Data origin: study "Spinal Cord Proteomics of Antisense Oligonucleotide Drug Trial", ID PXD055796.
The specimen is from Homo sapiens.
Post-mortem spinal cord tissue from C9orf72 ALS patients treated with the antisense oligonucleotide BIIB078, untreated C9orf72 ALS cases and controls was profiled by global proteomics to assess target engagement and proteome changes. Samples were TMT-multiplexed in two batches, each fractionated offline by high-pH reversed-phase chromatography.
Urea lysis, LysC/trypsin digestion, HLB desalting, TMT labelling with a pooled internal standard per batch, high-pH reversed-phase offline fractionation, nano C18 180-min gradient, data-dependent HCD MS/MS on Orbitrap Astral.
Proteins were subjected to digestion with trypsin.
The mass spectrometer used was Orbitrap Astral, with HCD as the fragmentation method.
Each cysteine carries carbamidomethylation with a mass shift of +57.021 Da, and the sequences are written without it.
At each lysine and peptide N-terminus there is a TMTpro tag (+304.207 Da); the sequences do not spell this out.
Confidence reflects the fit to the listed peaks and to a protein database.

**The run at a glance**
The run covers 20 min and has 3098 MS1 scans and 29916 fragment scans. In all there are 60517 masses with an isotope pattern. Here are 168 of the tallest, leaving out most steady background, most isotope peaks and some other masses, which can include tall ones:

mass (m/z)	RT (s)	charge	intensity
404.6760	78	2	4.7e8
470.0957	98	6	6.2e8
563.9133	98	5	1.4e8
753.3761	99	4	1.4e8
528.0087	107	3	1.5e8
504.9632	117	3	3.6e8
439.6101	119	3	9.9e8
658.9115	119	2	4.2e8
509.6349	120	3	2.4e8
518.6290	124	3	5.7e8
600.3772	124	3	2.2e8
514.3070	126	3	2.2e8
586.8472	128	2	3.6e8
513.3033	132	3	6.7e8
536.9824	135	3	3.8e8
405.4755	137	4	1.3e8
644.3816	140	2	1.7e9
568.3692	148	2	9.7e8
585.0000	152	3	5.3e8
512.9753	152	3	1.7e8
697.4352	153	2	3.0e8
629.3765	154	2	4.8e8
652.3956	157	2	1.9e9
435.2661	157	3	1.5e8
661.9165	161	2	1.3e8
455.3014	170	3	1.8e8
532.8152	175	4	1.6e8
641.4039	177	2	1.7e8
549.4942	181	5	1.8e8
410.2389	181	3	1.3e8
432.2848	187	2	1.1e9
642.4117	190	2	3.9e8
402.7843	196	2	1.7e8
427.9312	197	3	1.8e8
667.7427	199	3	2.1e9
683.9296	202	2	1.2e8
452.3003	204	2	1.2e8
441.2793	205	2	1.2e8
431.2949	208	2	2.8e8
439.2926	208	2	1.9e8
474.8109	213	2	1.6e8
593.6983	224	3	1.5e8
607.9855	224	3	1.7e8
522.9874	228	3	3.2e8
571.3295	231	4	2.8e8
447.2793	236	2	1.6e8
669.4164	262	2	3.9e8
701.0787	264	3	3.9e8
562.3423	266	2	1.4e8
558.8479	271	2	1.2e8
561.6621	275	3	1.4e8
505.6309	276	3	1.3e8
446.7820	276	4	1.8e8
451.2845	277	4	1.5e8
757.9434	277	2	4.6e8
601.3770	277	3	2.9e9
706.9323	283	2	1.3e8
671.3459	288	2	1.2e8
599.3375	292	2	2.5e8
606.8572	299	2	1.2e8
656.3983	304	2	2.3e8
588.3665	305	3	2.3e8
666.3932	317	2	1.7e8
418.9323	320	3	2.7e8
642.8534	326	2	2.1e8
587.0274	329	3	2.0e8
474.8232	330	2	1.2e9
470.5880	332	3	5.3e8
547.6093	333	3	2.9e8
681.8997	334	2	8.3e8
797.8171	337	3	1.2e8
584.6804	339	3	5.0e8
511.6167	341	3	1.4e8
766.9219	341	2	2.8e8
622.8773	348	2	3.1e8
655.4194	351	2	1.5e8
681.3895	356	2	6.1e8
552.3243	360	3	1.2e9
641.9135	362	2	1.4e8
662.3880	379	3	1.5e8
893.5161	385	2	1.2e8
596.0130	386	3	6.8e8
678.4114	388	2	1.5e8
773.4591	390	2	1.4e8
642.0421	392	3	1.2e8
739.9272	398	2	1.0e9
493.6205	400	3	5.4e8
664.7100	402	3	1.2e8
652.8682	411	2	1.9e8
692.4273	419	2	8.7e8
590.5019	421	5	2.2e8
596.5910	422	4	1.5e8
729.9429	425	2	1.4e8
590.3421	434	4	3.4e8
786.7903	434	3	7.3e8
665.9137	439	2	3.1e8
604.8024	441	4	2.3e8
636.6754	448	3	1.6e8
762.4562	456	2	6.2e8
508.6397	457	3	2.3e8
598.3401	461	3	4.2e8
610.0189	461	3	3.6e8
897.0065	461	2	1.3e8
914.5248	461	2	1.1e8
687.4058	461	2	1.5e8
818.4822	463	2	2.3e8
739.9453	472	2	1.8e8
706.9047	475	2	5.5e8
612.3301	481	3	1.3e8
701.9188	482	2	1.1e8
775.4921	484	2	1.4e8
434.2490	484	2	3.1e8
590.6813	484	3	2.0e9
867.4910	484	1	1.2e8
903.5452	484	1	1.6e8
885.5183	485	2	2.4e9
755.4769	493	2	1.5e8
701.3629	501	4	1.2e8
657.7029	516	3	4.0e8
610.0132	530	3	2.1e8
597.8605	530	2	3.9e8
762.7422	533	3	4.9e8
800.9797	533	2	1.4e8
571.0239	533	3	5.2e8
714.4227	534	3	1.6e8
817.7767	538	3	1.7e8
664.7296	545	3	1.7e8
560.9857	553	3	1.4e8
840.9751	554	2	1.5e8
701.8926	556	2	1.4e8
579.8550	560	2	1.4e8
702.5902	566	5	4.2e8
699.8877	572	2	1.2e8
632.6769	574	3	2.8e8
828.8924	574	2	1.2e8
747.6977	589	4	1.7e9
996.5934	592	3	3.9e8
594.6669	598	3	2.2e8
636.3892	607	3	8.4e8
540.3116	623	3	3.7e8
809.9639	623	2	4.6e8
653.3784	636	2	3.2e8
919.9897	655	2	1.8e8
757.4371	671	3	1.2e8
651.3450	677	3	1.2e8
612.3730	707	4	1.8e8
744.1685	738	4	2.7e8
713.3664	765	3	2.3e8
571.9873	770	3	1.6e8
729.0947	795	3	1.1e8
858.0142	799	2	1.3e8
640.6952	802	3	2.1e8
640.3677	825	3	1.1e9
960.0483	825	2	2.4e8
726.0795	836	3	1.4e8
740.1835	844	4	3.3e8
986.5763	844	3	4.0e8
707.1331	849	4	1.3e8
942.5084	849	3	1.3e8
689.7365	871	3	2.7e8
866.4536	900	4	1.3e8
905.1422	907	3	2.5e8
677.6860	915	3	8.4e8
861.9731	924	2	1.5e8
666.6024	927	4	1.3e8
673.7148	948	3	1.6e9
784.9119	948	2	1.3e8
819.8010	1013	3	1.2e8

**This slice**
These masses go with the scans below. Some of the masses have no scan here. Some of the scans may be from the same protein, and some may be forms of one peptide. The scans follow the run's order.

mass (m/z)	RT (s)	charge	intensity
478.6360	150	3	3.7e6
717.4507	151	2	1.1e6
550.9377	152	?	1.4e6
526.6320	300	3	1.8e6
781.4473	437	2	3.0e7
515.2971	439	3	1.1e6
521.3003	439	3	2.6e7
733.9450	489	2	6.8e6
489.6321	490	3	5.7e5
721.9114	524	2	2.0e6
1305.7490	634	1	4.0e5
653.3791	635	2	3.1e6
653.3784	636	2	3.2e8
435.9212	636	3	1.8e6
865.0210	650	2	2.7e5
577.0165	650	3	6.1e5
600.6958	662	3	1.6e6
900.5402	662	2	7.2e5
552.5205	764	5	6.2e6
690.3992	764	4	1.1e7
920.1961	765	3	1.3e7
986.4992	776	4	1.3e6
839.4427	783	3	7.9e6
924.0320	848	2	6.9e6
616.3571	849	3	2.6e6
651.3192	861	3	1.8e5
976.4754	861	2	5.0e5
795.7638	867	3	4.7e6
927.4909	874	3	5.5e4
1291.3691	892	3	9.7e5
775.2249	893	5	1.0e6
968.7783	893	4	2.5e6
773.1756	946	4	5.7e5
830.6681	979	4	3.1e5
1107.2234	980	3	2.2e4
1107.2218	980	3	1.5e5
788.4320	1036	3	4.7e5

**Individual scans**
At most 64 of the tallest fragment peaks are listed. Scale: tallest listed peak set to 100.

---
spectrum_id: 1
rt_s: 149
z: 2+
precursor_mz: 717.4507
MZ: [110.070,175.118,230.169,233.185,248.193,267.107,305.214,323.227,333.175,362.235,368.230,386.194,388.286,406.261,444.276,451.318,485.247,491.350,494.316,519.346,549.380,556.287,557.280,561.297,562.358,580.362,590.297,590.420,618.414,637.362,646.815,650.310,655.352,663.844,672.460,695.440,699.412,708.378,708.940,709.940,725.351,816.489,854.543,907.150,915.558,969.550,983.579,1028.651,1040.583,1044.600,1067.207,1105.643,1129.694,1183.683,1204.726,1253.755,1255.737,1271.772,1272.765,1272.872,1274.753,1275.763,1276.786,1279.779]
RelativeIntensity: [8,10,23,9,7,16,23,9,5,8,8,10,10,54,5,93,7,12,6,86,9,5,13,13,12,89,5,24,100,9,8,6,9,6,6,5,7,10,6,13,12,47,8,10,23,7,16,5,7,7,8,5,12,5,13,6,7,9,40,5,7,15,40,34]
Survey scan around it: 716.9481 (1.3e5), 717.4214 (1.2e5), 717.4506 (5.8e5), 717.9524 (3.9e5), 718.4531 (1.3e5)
Matches:
1. TLVVHEK (prob. 0.90)
Explained peaks: {"b3": 618.41, "y1": 451.32, "y2": 580.36, "b2": 519.35, "b1": 406.26, "y4": 816.49, "a3": 590.42, "y5": 915.56, "cleaved tag": 305.21, "b6": 983.58, "int. HE": 267.11, "a2": 491.35, "b5": 854.54, "immonium H": 110.07, "y3-H2O": 699.41, "precursor-NH3++": 708.94}

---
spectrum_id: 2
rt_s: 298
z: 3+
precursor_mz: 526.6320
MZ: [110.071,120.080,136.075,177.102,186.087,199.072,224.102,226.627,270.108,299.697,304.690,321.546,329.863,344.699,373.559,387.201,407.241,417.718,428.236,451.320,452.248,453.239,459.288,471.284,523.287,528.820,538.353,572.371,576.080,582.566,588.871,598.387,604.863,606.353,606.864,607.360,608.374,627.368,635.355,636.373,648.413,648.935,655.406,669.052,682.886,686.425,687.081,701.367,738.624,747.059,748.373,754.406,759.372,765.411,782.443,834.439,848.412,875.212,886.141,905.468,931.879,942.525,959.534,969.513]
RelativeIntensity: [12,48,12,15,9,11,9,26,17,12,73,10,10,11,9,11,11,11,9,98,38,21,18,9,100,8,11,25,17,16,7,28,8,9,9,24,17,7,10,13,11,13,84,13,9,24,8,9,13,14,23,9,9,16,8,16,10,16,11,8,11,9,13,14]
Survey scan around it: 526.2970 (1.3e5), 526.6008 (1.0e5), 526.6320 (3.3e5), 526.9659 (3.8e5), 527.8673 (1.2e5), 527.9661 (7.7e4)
Matches:
1. M[Oxidation]AIESAGFK (prob. 0.99)
Explained peaks: {"b2": 523.29, "y1": 451.32, "y3": 655.41, "immonium F": 120.08, "b1": 452.25, "y2": 598.39, "b3-CH4SO": 572.37, "b2-CH4SO": 459.29, "a3": 608.37, "b4": 765.41, "b5-H2O": 834.44, "b3": 636.37, "y2++": 299.70, "y5++": 407.24, "y6": 942.53, "b6-H2O": 905.47}

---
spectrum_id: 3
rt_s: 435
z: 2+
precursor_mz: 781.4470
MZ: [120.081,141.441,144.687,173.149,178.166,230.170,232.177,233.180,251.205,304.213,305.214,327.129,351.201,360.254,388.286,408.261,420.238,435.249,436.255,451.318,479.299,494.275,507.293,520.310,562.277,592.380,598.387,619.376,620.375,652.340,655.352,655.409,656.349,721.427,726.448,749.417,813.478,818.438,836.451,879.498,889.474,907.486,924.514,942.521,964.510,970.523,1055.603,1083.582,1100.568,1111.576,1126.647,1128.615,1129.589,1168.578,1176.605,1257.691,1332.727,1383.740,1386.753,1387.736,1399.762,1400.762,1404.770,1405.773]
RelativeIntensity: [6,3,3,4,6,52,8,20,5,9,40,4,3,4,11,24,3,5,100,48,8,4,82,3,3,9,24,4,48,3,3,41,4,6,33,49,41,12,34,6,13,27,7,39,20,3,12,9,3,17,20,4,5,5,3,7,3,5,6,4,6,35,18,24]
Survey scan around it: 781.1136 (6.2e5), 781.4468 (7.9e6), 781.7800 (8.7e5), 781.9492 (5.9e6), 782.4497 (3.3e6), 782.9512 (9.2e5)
Against scan 2, this peptide measures about 15.99 Da lighter. Shared peaks include scan 2's y1, y2, y3 and y6. Moved by the same mass: that scan's b1 to 436.26, b2 to 507.29, b3 to 620.38, b4 to 749.42.
Matches:
1. MAIESAGFK (prob. 0.99)
Explained peaks: {"b1": 436.26, "b2": 507.29, "b4": 749.42, "y1": 451.32, "b3": 620.38, "y5": 813.48, "y3": 655.41, "cleaved tag": 305.21, "y6": 942.52, "b5": 836.45, "y4": 726.45, "b6": 907.49, "a1": 408.26, "y2": 598.39, "b7": 964.51, "y8": 1126.65, "b8": 1111.58, "b6-H2O": 889.47, "b5-H2O": 818.44, "y7": 1055.60, "a8": 1083.58, "a3": 592.38, "a2": 479.30, "y6-H2O": 924.51, "a4": 721.43, "a6": 879.50, "immonium F": 120.08}

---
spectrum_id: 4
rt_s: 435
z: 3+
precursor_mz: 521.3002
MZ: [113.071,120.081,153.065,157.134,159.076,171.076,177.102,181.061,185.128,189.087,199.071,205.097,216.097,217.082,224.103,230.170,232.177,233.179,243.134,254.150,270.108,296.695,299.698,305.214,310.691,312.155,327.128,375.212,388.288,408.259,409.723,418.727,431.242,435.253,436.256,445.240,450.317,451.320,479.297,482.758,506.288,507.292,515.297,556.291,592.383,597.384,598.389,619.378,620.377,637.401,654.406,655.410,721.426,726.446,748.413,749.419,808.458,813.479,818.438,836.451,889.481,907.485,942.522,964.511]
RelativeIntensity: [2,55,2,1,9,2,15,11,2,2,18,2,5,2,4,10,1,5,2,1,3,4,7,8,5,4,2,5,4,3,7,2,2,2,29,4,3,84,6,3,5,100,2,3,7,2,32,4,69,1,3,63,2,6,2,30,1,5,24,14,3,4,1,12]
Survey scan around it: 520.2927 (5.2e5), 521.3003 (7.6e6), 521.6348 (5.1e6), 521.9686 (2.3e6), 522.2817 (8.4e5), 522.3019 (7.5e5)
Same neutral mass as scan 3, at another charge and at about the same time. Recurring here: that scan's b6, b7, y1, y2, y3, y4, y5 and y6.
Matches:
1. MAIESAGFK (prob. 0.99)
Explained peaks: {"b2": 507.29, "y1": 451.32, "b3": 620.38, "y3": 655.41, "immonium F": 120.08, "y2": 598.39, "b4": 749.42, "b1": 436.26, "b5-H2O": 818.44, "int. ES-H2O": 199.07, "int. GF-CO": 177.10, "b5": 836.45, "b7": 964.51, "int. SA": 159.08, "cleaved tag": 305.21, "a3": 592.38, "y2++": 299.70, "y4": 726.45, "a2": 479.30, "y5": 813.48, "int. SAG": 216.10, "b6": 907.49, "b6-H2O": 889.48, "a1": 408.26, "precursor-H2O+++": 515.30, "int. GF": 205.10, "int. IE": 243.13, "int. ES-CO": 189.09, "a4": 721.43, "int. AI": 185.13, "int. ES": 217.08, "y3-H2O": 637.40, "int. AI-CO": 157.13, "a5": 808.46, "y6": 942.52}

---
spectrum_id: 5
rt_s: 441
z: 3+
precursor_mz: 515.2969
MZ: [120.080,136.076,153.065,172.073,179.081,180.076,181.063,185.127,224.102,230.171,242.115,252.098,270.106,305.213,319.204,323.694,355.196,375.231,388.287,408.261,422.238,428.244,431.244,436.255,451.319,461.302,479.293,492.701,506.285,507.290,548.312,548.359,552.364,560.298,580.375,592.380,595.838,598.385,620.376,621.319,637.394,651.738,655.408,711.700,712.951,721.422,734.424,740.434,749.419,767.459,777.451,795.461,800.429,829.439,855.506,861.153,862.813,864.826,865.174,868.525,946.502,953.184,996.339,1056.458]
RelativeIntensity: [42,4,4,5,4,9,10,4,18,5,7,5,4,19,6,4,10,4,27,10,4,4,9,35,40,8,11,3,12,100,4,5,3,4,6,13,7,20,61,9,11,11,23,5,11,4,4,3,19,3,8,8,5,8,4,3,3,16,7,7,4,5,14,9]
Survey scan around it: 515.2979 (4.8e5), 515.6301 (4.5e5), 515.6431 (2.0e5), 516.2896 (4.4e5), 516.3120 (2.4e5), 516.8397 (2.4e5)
Relative to scan 4, this peptide measures about 18.01 Da lighter. The peaks in common include scan 4's b1, b2, b3, b4, y1, y2 and y3. Shifted by that mass: that scan's b7 to 946.50, y5 to 795.46.
Matches:
1. MAIES[Dehydrated]AGFK (prob. 0.90)
Explained peaks: {"b2": 507.29, "b3": 620.38, "immonium F": 120.08, "y1": 451.32, "b1": 436.26, "y3": 655.41, "y2": 598.39, "b4": 749.42, "cleaved tag": 305.21, "a3": 592.38, "a2": 479.29, "y3-H2O": 637.39, "a1": 408.26, "y5": 795.46, "y5-H2O": 777.45, "y2-H2O": 580.38, "int. ES[Dehydrated]A-H2O": 252.10, "b5-H2O": 800.43, "int. ES[Dehydrated]A": 270.11, "a4": 721.42, "int. AI": 185.13, "b7": 946.50}

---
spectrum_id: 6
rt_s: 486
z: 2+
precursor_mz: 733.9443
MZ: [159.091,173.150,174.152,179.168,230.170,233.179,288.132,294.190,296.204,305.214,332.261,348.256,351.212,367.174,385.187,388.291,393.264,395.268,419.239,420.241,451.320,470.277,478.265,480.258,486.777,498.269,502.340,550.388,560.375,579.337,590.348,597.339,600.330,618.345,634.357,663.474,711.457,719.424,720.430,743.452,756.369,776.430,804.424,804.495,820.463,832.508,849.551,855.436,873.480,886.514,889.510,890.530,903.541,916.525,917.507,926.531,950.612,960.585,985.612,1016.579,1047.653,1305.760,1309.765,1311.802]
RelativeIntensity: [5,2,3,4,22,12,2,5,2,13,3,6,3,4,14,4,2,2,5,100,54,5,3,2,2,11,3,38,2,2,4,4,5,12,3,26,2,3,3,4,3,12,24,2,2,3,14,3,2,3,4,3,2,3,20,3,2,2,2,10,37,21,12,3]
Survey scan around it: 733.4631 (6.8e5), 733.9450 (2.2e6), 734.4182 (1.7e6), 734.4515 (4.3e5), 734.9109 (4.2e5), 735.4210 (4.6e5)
Matches:
1. DPTWIVK (prob. 0.99)
Explained peaks: {"b1": 420.24, "y1": 451.32, "y2": 550.39, "y6": 1047.65, "y3": 663.47, "b4": 804.42, "b5": 917.51, "y4": 849.55, "int. PTW": 385.19, "cleaved tag": 305.21, "a4": 776.43, "b3": 618.35, "int. PTWI": 498.27, "b6": 1016.58, "b3-H2O": 600.33, "immonium W": 159.09, "a5": 889.51, "int. PTWIV": 597.34, "int. PTW-H2O": 367.17, "a3": 590.35, "int. TW": 288.13, "y5": 950.61}

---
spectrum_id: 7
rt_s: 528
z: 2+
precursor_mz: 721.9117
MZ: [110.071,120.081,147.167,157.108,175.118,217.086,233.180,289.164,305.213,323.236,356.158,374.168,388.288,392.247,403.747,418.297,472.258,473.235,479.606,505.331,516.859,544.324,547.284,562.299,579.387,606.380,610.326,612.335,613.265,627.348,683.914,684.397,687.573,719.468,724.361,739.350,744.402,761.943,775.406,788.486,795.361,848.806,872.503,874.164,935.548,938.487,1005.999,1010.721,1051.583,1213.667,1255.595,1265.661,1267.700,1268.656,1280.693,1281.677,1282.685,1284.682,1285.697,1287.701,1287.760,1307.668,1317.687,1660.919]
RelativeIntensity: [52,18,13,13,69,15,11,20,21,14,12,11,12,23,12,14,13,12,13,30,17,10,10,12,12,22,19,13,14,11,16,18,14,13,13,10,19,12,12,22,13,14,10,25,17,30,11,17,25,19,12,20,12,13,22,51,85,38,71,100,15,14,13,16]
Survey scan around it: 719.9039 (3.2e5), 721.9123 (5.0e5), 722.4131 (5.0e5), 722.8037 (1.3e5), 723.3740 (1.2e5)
Matches:
1. SLTLSFVSER (prob. 0.99)
Explained peaks: {"y1": 175.12, "y8": 938.49, "b2": 505.33, "y9": 1051.58, "b1": 392.25, "b5-H2O": 788.49, "b3": 606.38, "cleaved tag": 305.21, "immonium F": 120.08, "b6-H2O": 935.55, "b4": 719.47, "y1-H2O": 157.11, "y4-H2O": 472.26, "y6": 724.36, "y4-NH3": 473.24, "y3-NH3": 374.17}

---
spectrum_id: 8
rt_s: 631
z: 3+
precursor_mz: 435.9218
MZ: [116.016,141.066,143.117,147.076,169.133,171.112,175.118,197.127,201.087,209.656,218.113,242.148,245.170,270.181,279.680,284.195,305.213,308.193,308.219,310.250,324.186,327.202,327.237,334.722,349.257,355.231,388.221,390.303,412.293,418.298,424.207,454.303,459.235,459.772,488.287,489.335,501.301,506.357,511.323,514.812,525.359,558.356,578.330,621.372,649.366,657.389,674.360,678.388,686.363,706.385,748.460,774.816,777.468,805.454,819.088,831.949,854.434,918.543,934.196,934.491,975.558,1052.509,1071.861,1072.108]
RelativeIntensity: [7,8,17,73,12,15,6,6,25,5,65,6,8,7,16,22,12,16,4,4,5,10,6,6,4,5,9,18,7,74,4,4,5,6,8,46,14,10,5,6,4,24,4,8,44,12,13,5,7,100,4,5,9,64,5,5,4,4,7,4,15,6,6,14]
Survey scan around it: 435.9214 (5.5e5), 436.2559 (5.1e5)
Matches:
1. LACGVIGIAQ (prob. 0.99)
Explained peaks: {"b4": 706.39, "b1": 418.30, "y1": 147.08, "y2": 218.11, "b5": 805.45, "b2": 489.34, "b3": 649.37, "y2-NH3": 201.09, "int. IGI": 284.20, "a1": 390.30, "int. IG-CO": 143.12, "int. IG": 171.11, "b7": 975.56, "y5": 501.30, "cleaved tag": 305.21, "y7": 657.39, "int. GVIG": 327.20, "y4": 388.22, "a3": 621.37, "int. GVI": 270.18, "int. GIA": 242.15, "a4": 678.39, "int. IGIA": 355.23, "b6": 918.54}

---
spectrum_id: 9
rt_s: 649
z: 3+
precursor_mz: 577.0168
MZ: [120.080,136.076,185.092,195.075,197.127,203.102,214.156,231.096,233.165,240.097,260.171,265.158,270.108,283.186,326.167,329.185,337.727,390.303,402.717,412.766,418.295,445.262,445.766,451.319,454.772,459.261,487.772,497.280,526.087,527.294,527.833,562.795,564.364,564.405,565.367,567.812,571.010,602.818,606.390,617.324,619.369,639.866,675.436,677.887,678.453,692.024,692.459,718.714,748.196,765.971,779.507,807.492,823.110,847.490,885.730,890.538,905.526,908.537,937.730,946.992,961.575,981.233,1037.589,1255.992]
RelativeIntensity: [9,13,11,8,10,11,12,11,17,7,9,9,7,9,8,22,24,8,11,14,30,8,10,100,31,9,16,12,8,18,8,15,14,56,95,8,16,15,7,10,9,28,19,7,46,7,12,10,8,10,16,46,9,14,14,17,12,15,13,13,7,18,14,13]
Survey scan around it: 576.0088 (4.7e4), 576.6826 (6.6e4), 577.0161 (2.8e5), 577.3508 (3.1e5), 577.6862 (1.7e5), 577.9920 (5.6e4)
Matches:
1. LFLETEQLK (prob. 0.99)
Explained peaks: {"y1": 451.32, "b2": 565.37, "y2": 564.41, "b4": 807.49, "b3": 678.45, "b1": 418.30, "y3-NH3": 675.44, "b5-H2O": 890.54, "precursor-H2O+++": 571.01, "b5": 908.54, "b6": 1037.59, "y3": 692.46, "y5-NH3": 905.53, "int. ET": 231.10, "int. ET-CO": 203.10, "immonium F": 120.08, "a1": 390.30}

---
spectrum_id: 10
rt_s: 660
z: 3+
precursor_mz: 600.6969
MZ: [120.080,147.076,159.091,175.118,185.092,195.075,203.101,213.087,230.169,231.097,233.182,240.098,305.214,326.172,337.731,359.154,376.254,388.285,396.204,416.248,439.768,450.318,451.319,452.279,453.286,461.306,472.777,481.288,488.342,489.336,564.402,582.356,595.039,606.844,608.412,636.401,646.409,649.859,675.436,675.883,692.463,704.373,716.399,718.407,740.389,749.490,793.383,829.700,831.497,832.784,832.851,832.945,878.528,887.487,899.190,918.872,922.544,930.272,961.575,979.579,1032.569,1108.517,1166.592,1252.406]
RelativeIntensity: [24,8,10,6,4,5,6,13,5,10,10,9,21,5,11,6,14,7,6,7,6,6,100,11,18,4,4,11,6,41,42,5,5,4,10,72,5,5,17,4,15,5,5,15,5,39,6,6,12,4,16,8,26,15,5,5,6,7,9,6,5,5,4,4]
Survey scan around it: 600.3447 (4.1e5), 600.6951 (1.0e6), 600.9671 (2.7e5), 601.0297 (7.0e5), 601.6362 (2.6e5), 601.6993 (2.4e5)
Against scan 9, this peptide measures about 71.04 Da heavier. The peaks in common include scan 9's y1, y2 and y3. Shifted by that mass: that scan's b1 to 489.34 (b2 here), b2 to 636.40 (b3 here), b3 to 749.49 (b4 here), b4 to 878.53 (b5 here), b5 to 979.58 (b6 here).
Matches:
1. ALFLETEQLK (prob. 0.99)
Explained peaks: {"y1": 451.32, "b3": 636.40, "y2": 564.40, "b2": 489.34, "b4": 749.49, "b5": 878.53, "immonium F": 120.08, "cleaved tag": 305.21, "y3-NH3": 675.44, "y3": 692.46, "b1": 376.25, "int. ET-H2O": 213.09, "int. ET": 231.10, "a3": 608.41, "b6-H2O": 961.58, "y5": 922.54, "int. TEQ": 359.15, "int. ET-CO": 203.10, "b6": 979.58}

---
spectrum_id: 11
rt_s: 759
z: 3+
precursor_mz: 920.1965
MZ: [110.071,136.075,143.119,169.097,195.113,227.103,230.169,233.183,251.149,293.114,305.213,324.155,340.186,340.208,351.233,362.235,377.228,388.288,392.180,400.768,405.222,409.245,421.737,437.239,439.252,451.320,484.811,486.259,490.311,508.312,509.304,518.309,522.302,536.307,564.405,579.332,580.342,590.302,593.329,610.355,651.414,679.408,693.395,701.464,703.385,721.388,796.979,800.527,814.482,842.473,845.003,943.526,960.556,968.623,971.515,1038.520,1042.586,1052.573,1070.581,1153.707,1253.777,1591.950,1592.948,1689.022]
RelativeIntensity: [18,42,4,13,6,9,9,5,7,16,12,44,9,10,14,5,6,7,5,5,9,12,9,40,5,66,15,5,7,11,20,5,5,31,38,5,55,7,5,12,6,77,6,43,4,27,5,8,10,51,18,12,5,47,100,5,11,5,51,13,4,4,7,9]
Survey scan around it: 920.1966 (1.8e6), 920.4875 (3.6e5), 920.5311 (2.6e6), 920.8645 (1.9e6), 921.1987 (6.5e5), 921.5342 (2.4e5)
Matches:
1. GFAVYEVPPELVGQPAVHLK (prob. 0.99)
Explained peaks: {"b6": 971.52, "b4": 679.41, "y1": 451.32, "b3": 580.34, "b5": 842.47, "b7": 1070.58, "y6": 968.62, "int. PPE": 324.16, "y3": 701.46, "immonium Y": 136.08, "int. PPEL": 437.24, "y2": 564.41, "int. PPELV": 536.31, "b2": 509.30, "y13++": 845.00, "immonium H": 110.07, "int. YE": 293.11, "y6++": 484.81, "y3++": 351.23, "int. PA": 169.10, "y8": 1153.71, "a6": 943.53, "cleaved tag": 305.21, "a7": 1042.59, "a5": 814.48, "int. PAVH": 405.22, "int. PE": 227.10, "int. PEL": 340.19, "y4": 800.53, "y12 isotope": 1592.95, "int. HL": 251.15, "a4": 651.41, "int. PP": 195.11, "b1": 362.24, "int. PELV": 439.25, "int. PAVHL": 518.31, "b7-H2O": 1052.57, "int. PPELVG": 593.33, "y4++": 400.77, "int. VYE": 392.18, "y12": 1591.95}

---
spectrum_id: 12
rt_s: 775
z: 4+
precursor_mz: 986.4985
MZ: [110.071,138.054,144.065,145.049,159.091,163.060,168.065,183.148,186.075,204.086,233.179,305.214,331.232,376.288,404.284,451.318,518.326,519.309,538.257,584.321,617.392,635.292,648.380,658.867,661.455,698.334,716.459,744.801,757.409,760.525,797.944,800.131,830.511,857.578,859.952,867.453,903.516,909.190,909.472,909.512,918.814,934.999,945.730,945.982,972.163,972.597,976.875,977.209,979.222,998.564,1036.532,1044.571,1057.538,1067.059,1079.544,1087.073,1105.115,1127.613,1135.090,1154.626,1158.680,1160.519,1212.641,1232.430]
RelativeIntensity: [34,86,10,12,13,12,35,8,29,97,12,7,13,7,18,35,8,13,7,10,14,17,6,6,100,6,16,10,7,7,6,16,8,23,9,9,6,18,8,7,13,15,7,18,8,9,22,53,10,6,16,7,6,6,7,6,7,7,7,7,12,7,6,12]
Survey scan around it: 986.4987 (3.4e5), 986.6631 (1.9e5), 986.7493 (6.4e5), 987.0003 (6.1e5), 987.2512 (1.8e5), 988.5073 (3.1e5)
Matches:
1. VNVVN[Glycan:HexNAc2Hex5]STLAEVHWDPVPLK isolated at M+1 (prob. 0.90)
Explained peaks: {"y3": 661.46, "oxonium HexNAc": 204.09, "oxonium HexNAc fragment": 138.05, "Y1+++ isotope": 977.21, "oxonium HexNAc-2H2O": 168.07, "y1": 451.32, "immonium H": 110.07, "oxonium HexNAc-H2O": 186.08, "y5": 857.58, "Y1+++": 976.88, "b1": 404.28, "Y0+++": 909.19, "b4": 716.46, "b14++": 935.00, "b3": 617.39, "y3++": 331.23, "immonium W": 159.09, "y7": 1158.68, "oxonium HexNAc fragment": 144.07, "y6": 972.60, "b5": 830.51, "b2": 518.33, "a1": 376.29, "cleaved tag": 305.21, "y4": 760.53, "Y2+++": 1044.57, "y8++": 648.38, "y11++": 797.94}

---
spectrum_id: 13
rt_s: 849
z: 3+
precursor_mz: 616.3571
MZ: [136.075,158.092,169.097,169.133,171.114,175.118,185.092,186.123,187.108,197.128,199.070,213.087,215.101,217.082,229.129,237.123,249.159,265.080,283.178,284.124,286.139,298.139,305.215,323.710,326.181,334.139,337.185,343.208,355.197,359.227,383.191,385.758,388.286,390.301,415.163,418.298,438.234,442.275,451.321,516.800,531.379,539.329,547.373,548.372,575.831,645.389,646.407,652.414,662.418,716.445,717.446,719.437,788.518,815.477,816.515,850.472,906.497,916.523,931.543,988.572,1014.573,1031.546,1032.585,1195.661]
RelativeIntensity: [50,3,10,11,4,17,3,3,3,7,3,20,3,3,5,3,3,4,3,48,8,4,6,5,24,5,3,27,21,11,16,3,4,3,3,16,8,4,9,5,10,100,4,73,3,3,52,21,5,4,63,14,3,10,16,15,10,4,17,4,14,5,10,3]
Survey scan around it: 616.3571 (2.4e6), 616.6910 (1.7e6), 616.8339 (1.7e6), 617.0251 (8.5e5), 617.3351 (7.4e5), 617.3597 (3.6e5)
Matches:
1. LLDAVDTYIPVPAR (prob. 0.99)
Explained peaks: {"y5": 539.33, "b4": 717.45, "b3": 646.41, "immonium Y": 136.08, "y3": 343.21, "y3-NH3": 326.18, "y6": 652.41, "b6": 931.54, "y1": 175.12, "b5": 816.52, "b1": 418.30, "b7-H2O": 1014.57, "int. PV-CO": 169.13, "y7": 815.48, "int. PA": 169.10, "b7": 1032.59, "b2": 531.38, "int. DAV": 286.14, "int. PV": 197.13, "cleaved tag": 305.22, "y9": 1031.55, "y2-NH3": 229.13, "int. AV": 171.11, "y8": 916.52, "y4": 442.28, "b8": 1195.66, "int. VD": 215.10, "int. VD-CO": 187.11, "int. DT": 217.08, "int. DT-H2O": 199.07, "a5": 788.52, "a1": 390.30, "y1-NH3": 158.09}

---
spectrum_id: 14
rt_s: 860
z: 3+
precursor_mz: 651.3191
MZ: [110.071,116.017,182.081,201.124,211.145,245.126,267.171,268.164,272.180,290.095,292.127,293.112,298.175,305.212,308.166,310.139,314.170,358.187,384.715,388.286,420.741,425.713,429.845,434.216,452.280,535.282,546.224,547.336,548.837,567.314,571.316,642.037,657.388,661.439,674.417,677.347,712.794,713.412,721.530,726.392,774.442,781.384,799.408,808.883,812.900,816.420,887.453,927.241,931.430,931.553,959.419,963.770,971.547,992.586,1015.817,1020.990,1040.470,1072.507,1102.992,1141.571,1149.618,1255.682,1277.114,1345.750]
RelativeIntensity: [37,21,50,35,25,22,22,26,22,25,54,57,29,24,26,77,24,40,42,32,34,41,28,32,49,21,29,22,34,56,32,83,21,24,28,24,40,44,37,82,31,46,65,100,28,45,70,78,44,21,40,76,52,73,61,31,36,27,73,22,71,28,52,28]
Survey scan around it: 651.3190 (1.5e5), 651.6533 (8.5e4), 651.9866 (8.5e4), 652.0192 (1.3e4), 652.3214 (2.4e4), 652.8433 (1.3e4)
Matches:
1. FDMTCLPLASTTQY (prob. 0.99)
Explained peaks: {"y2": 310.14, "b4": 799.41, "y2-NH3": 293.11, "b2": 567.31, "y2-H2O": 292.13, "y1": 182.08, "b1": 452.28, "b4-H2O": 781.38, "a5": 931.43, "b5": 959.42, "b6": 1072.51, "cleaved tag": 305.21}

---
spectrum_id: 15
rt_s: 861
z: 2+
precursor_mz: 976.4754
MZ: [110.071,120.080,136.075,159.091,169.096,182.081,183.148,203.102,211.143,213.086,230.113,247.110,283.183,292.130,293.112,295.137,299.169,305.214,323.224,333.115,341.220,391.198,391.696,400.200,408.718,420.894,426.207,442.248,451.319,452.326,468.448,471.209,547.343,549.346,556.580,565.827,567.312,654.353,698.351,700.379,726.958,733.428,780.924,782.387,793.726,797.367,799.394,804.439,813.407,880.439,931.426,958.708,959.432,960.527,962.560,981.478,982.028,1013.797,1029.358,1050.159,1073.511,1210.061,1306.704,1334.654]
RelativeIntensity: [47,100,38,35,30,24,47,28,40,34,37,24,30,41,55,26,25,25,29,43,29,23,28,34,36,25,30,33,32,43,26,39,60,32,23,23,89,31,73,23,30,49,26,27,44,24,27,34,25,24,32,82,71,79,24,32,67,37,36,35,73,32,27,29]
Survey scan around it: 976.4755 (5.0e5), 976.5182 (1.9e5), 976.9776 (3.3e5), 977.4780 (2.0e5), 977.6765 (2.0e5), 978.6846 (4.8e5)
Same neutral mass as scan 14, in a different charge state and at about the same time. The peaks in common include scan 14's b2, b4, b5 and y1.
Matches:
1. FDMTCLPLASTTQY (prob. 0.80)
Explained peaks: {"immonium F": 120.08, "b2": 567.31, "b3": 698.35, "b5": 959.43, "y2-NH3": 293.11, "y2-H2O": 292.13, "immonium Y": 136.08, "b4": 799.39, "cleaved tag": 305.21, "y1": 182.08, "y8": 880.44}

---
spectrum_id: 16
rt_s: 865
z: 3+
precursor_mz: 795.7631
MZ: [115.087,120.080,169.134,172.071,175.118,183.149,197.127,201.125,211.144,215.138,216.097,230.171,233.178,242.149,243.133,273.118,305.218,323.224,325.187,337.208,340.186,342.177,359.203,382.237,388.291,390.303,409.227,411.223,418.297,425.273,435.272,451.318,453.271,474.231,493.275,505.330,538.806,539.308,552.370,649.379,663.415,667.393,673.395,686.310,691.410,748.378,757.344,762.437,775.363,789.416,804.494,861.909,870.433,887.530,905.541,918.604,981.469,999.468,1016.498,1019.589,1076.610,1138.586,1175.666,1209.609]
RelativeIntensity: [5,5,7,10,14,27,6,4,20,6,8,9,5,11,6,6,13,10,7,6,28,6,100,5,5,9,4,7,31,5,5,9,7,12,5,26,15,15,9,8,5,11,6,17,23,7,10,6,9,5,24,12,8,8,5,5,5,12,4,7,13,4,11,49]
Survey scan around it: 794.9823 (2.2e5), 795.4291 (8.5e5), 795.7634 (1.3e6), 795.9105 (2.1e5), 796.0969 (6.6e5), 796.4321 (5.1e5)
Matches:
1. ISWLTNGVPIEIAPDDPSR isolated at M+1 (prob. 0.99)
Explained peaks: {"y3": 359.20, "y11": 1209.61, "b1": 418.30, "int. PIE": 340.19, "int. PI-CO": 183.15, "b2": 505.33, "b4": 804.49, "b3": 691.41, "int. PI": 211.14, "y6": 686.31, "y1": 175.12, "b7": 1076.61, "y4": 474.23, "y9": 999.47, "b8": 1175.67, "int. NG": 172.07, "y7": 757.34, "a1": 390.30, "y8": 870.43, "int. TN": 216.10, "b5-H2O": 887.53, "int. VP-CO": 169.13, "int. PIEI": 453.27, "b6": 1019.59, "int. EIAP": 411.22, "int. TNG": 273.12, "int. IE": 243.13, "y3-NH3": 342.18, "int. LT": 215.14, "b3-H2O": 673.40, "int. VP": 197.13, "a3": 663.42, "b5": 905.54, "y9-H2O": 981.47}

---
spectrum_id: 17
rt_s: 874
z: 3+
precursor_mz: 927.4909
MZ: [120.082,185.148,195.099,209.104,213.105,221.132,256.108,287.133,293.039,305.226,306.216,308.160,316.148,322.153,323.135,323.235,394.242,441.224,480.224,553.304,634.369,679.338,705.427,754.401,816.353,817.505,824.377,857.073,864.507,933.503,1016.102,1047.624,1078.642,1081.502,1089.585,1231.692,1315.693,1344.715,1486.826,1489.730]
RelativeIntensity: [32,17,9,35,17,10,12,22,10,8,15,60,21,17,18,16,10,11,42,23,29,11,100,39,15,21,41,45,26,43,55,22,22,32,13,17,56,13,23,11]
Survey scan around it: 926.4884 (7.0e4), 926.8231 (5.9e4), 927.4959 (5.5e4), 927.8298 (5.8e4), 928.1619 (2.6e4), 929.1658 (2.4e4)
Matches: no peptide assigned

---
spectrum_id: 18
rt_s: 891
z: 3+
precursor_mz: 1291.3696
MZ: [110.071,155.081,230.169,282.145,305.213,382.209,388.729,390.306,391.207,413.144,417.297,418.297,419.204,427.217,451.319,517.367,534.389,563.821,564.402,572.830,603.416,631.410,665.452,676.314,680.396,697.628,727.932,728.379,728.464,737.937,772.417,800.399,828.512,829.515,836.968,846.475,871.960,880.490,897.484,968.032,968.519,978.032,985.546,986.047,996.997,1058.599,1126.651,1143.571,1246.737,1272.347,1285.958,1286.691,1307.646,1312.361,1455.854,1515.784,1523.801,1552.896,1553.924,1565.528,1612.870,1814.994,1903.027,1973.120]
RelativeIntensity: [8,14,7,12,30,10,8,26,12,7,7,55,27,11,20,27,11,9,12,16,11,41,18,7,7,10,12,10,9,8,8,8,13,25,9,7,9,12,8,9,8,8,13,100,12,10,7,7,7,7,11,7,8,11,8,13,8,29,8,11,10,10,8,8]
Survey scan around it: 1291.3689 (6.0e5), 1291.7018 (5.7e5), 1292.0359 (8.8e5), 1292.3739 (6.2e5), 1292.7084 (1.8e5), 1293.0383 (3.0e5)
Matches:
1. IVNPTLDSLTLEWDPPSHPNGILTEYTLK (prob. 0.90)
Explained peaks: {"y15++": 986.05, "b1": 418.30, "b3": 631.41, "cleaved tag": 305.21, "y11": 1552.90, "int. PPSH": 419.20, "b2": 517.37, "a1": 390.31, "b5": 829.52, "y1": 451.32, "y3": 665.45, "y4": 828.51, "y13-NH3++": 880.49, "y2": 564.40, "int. PPS": 282.15, "int. PTLD": 427.22, "a3": 603.42, "y6": 1058.60, "y26-NH3++": 1612.87, "int. PNGI": 382.21, "y12-NH3++": 836.97, "b4": 728.46, "y10": 1455.85, "immonium H": 110.07, "b8-H2O": 1126.65}

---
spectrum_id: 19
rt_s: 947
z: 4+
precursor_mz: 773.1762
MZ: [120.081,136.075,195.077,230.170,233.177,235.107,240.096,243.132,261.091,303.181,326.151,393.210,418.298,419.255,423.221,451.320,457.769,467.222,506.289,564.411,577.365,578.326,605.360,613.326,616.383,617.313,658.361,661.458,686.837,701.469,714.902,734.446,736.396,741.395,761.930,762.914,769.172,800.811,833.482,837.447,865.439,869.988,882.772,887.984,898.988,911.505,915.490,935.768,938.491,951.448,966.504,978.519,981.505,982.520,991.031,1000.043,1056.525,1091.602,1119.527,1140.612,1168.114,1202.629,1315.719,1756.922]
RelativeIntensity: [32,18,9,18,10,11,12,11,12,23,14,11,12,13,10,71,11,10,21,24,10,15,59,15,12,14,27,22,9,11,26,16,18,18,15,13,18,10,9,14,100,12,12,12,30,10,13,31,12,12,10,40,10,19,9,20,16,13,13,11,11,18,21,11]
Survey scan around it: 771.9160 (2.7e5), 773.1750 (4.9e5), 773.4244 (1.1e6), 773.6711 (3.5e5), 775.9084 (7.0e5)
Matches:
1. NSVMELIANGTLNILEEENHIK (prob. 0.99)
Explained peaks: {"b5": 865.44, "y1": 451.32, "b3": 605.36, "b6": 978.52, "y13-NH3++": 898.99, "y8++": 658.36, "y9++": 714.90, "y2": 564.41, "y8": 1315.72, "b2": 506.29, "y15++": 1000.04, "y7": 1202.63, "b4": 736.40, "a5": 837.45, "b1": 419.26, "b7": 1091.60, "y10-H2O++": 762.91, "int. ME": 261.09, "y12-H2O++": 869.99, "y3": 701.47, "int. EL": 243.13, "a3": 577.37, "y15-H2O++": 991.03}

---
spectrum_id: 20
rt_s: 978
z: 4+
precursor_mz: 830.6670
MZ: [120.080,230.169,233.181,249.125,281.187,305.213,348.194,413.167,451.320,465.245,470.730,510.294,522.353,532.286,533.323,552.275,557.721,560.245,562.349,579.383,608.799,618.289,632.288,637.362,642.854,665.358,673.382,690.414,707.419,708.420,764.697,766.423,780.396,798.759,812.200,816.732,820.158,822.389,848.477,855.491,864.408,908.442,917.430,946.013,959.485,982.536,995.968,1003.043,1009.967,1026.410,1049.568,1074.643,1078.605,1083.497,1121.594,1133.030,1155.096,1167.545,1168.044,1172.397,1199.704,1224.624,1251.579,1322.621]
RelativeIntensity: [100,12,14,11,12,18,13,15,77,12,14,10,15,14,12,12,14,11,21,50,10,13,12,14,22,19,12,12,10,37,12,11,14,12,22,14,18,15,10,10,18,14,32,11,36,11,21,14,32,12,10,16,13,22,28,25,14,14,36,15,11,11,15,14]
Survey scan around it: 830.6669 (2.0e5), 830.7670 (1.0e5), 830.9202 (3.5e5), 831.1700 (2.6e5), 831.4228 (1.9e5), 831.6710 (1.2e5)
Matches:
1. CSLDQLDDAFHPEWFVSLFEQK (prob. 0.99)
Explained peaks: {"immonium F": 120.08, "y1": 451.32, "y2": 579.38, "y3": 708.42, "b17-NH3++": 1168.04, "b14++": 1009.97, "b16++": 1133.03, "b15++": 1083.50, "y8-NH3++": 642.85, "y2-NH3": 562.35, "b3": 665.36, "cleaved tag": 305.21, "b8": 1251.58, "b4": 780.40, "b9": 1322.62, "b17-H2O++": 1167.55, "b5": 908.44, "a3": 637.36, "int. SLF": 348.19, "y3-H2O": 690.41, "b2": 552.28, "b1": 465.25, "int. PEWF": 560.25, "y4": 855.49}

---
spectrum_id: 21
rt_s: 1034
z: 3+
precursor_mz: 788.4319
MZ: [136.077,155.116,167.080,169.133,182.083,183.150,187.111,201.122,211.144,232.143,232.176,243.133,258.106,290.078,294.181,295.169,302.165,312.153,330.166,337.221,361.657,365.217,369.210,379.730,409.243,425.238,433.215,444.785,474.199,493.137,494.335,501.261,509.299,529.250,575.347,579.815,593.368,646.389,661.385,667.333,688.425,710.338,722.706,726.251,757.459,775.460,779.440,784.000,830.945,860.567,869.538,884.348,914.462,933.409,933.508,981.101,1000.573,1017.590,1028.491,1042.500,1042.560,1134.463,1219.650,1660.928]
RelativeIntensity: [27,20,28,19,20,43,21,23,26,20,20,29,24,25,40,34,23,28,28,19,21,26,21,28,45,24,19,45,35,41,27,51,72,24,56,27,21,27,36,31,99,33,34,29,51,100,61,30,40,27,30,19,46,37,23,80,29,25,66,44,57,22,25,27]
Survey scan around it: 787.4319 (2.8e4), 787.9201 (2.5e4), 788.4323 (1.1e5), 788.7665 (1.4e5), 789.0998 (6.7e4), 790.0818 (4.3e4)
Matches:
1. GNVLSLECIAEGLPTPIIY (prob. 0.90)
Explained peaks: {"b5": 775.46, "b4": 688.43, "b3": 575.35, "b5-H2O": 757.46, "y2": 295.17, "b7-NH3": 1000.57, "immonium Y": 136.08, "b7": 1017.59, "y1": 182.08}

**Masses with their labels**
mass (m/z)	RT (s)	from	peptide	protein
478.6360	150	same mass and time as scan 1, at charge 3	TLVVHEK	SOD1
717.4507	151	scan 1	TLVVHEK	SOD1
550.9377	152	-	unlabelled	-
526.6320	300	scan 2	M[Oxidation]AIESAGFK	CAPN1
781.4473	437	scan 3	MAIESAGFK	CAPN1
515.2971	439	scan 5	MAIES[Dehydrated]AGFK	CAPN1
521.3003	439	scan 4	MAIESAGFK	CAPN1
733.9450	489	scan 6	DPTWIVK	NRCAM
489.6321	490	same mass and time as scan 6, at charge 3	DPTWIVK	NRCAM
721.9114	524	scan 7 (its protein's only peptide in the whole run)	SLTLSFVSER	LUZP1 (rests on one peptide)
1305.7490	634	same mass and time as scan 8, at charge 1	LACGVIGIAQ	SOD1
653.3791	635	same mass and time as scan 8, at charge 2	LACGVIGIAQ	SOD1
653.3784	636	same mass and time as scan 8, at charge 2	LACGVIGIAQ	SOD1
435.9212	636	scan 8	LACGVIGIAQ	SOD1
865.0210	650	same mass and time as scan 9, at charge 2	LFLETEQLK	ALCAM
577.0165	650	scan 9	LFLETEQLK	ALCAM
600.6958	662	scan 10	ALFLETEQLK	ALCAM
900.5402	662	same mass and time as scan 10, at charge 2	ALFLETEQLK	ALCAM
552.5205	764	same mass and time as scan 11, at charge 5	GFAVYEVPPELVGQPAVHLK	CAPN1
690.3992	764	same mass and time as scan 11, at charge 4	GFAVYEVPPELVGQPAVHLK	CAPN1
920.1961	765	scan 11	GFAVYEVPPELVGQPAVHLK	CAPN1
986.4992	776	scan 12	VNVVN[Glycan:HexNAc2Hex5]STLAEVHWDPVPLK isolated at M+1	NRCAM
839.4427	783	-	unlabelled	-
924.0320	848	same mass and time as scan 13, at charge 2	LLDAVDTYIPVPAR	TUFM
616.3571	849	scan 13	LLDAVDTYIPVPAR	TUFM
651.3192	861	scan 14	FDMTCLPLASTTQY	DYSF
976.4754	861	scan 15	FDMTCLPLASTTQY (uncertain)	DYSF, if the peptide is right
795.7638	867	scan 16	ISWLTNGVPIEIAPDDPSR isolated at M+1	NRCAM
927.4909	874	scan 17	unlabelled	-
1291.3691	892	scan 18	IVNPTLDSLTLEWDPPSHPNGILTEYTLK	NRCAM
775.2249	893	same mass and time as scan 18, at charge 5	IVNPTLDSLTLEWDPPSHPNGILTEYTLK	NRCAM
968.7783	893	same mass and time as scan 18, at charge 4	IVNPTLDSLTLEWDPPSHPNGILTEYTLK	NRCAM
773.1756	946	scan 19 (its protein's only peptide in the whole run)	NSVMELIANGTLNILEEENHIK	XPO5 (rests on one peptide)
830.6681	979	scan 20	CSLDQLDDAFHPEWFVSLFEQK	DYSF
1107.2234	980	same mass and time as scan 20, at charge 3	CSLDQLDDAFHPEWFVSLFEQK	DYSF
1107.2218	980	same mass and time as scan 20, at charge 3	CSLDQLDDAFHPEWFVSLFEQK	DYSF
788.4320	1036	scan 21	GNVLSLECIAEGLPTPIIY	NRCAM

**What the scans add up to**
- Scans 1 and 8: 2 peptides of Superoxide dismutase [Cu-Zn] (SOD1, P00441). These scans cover residues 117-123 and 145-154 of its 154 residues.
- Scans 2, 3, 4, 5 and 11: 2 peptides of Calpain-1 catalytic subunit (CAPN1, P07384). These scans cover residues 442-461 and 642-650 of its 714 residues.
- Scans 6, 12, 16, 18 and 21: 5 peptides of Neuronal cell adhesion molecule (NRCAM, Q92823). These scans cover residues 285-303, 392-410, 544-550, 854-872 and 960-988 of its 1304 residues.
- Scans 9 and 10: 2 peptides of CD166 antigen (ALCAM, Q13740). These scans cover residues 143-152 of its 583 residues.
- Scans 14 and 20: 2 peptides of Dysferlin (DYSF, O75923). These scans cover residues 624-637 and 1942-1963 of its 2080 residues. Scan 15 may belong here too.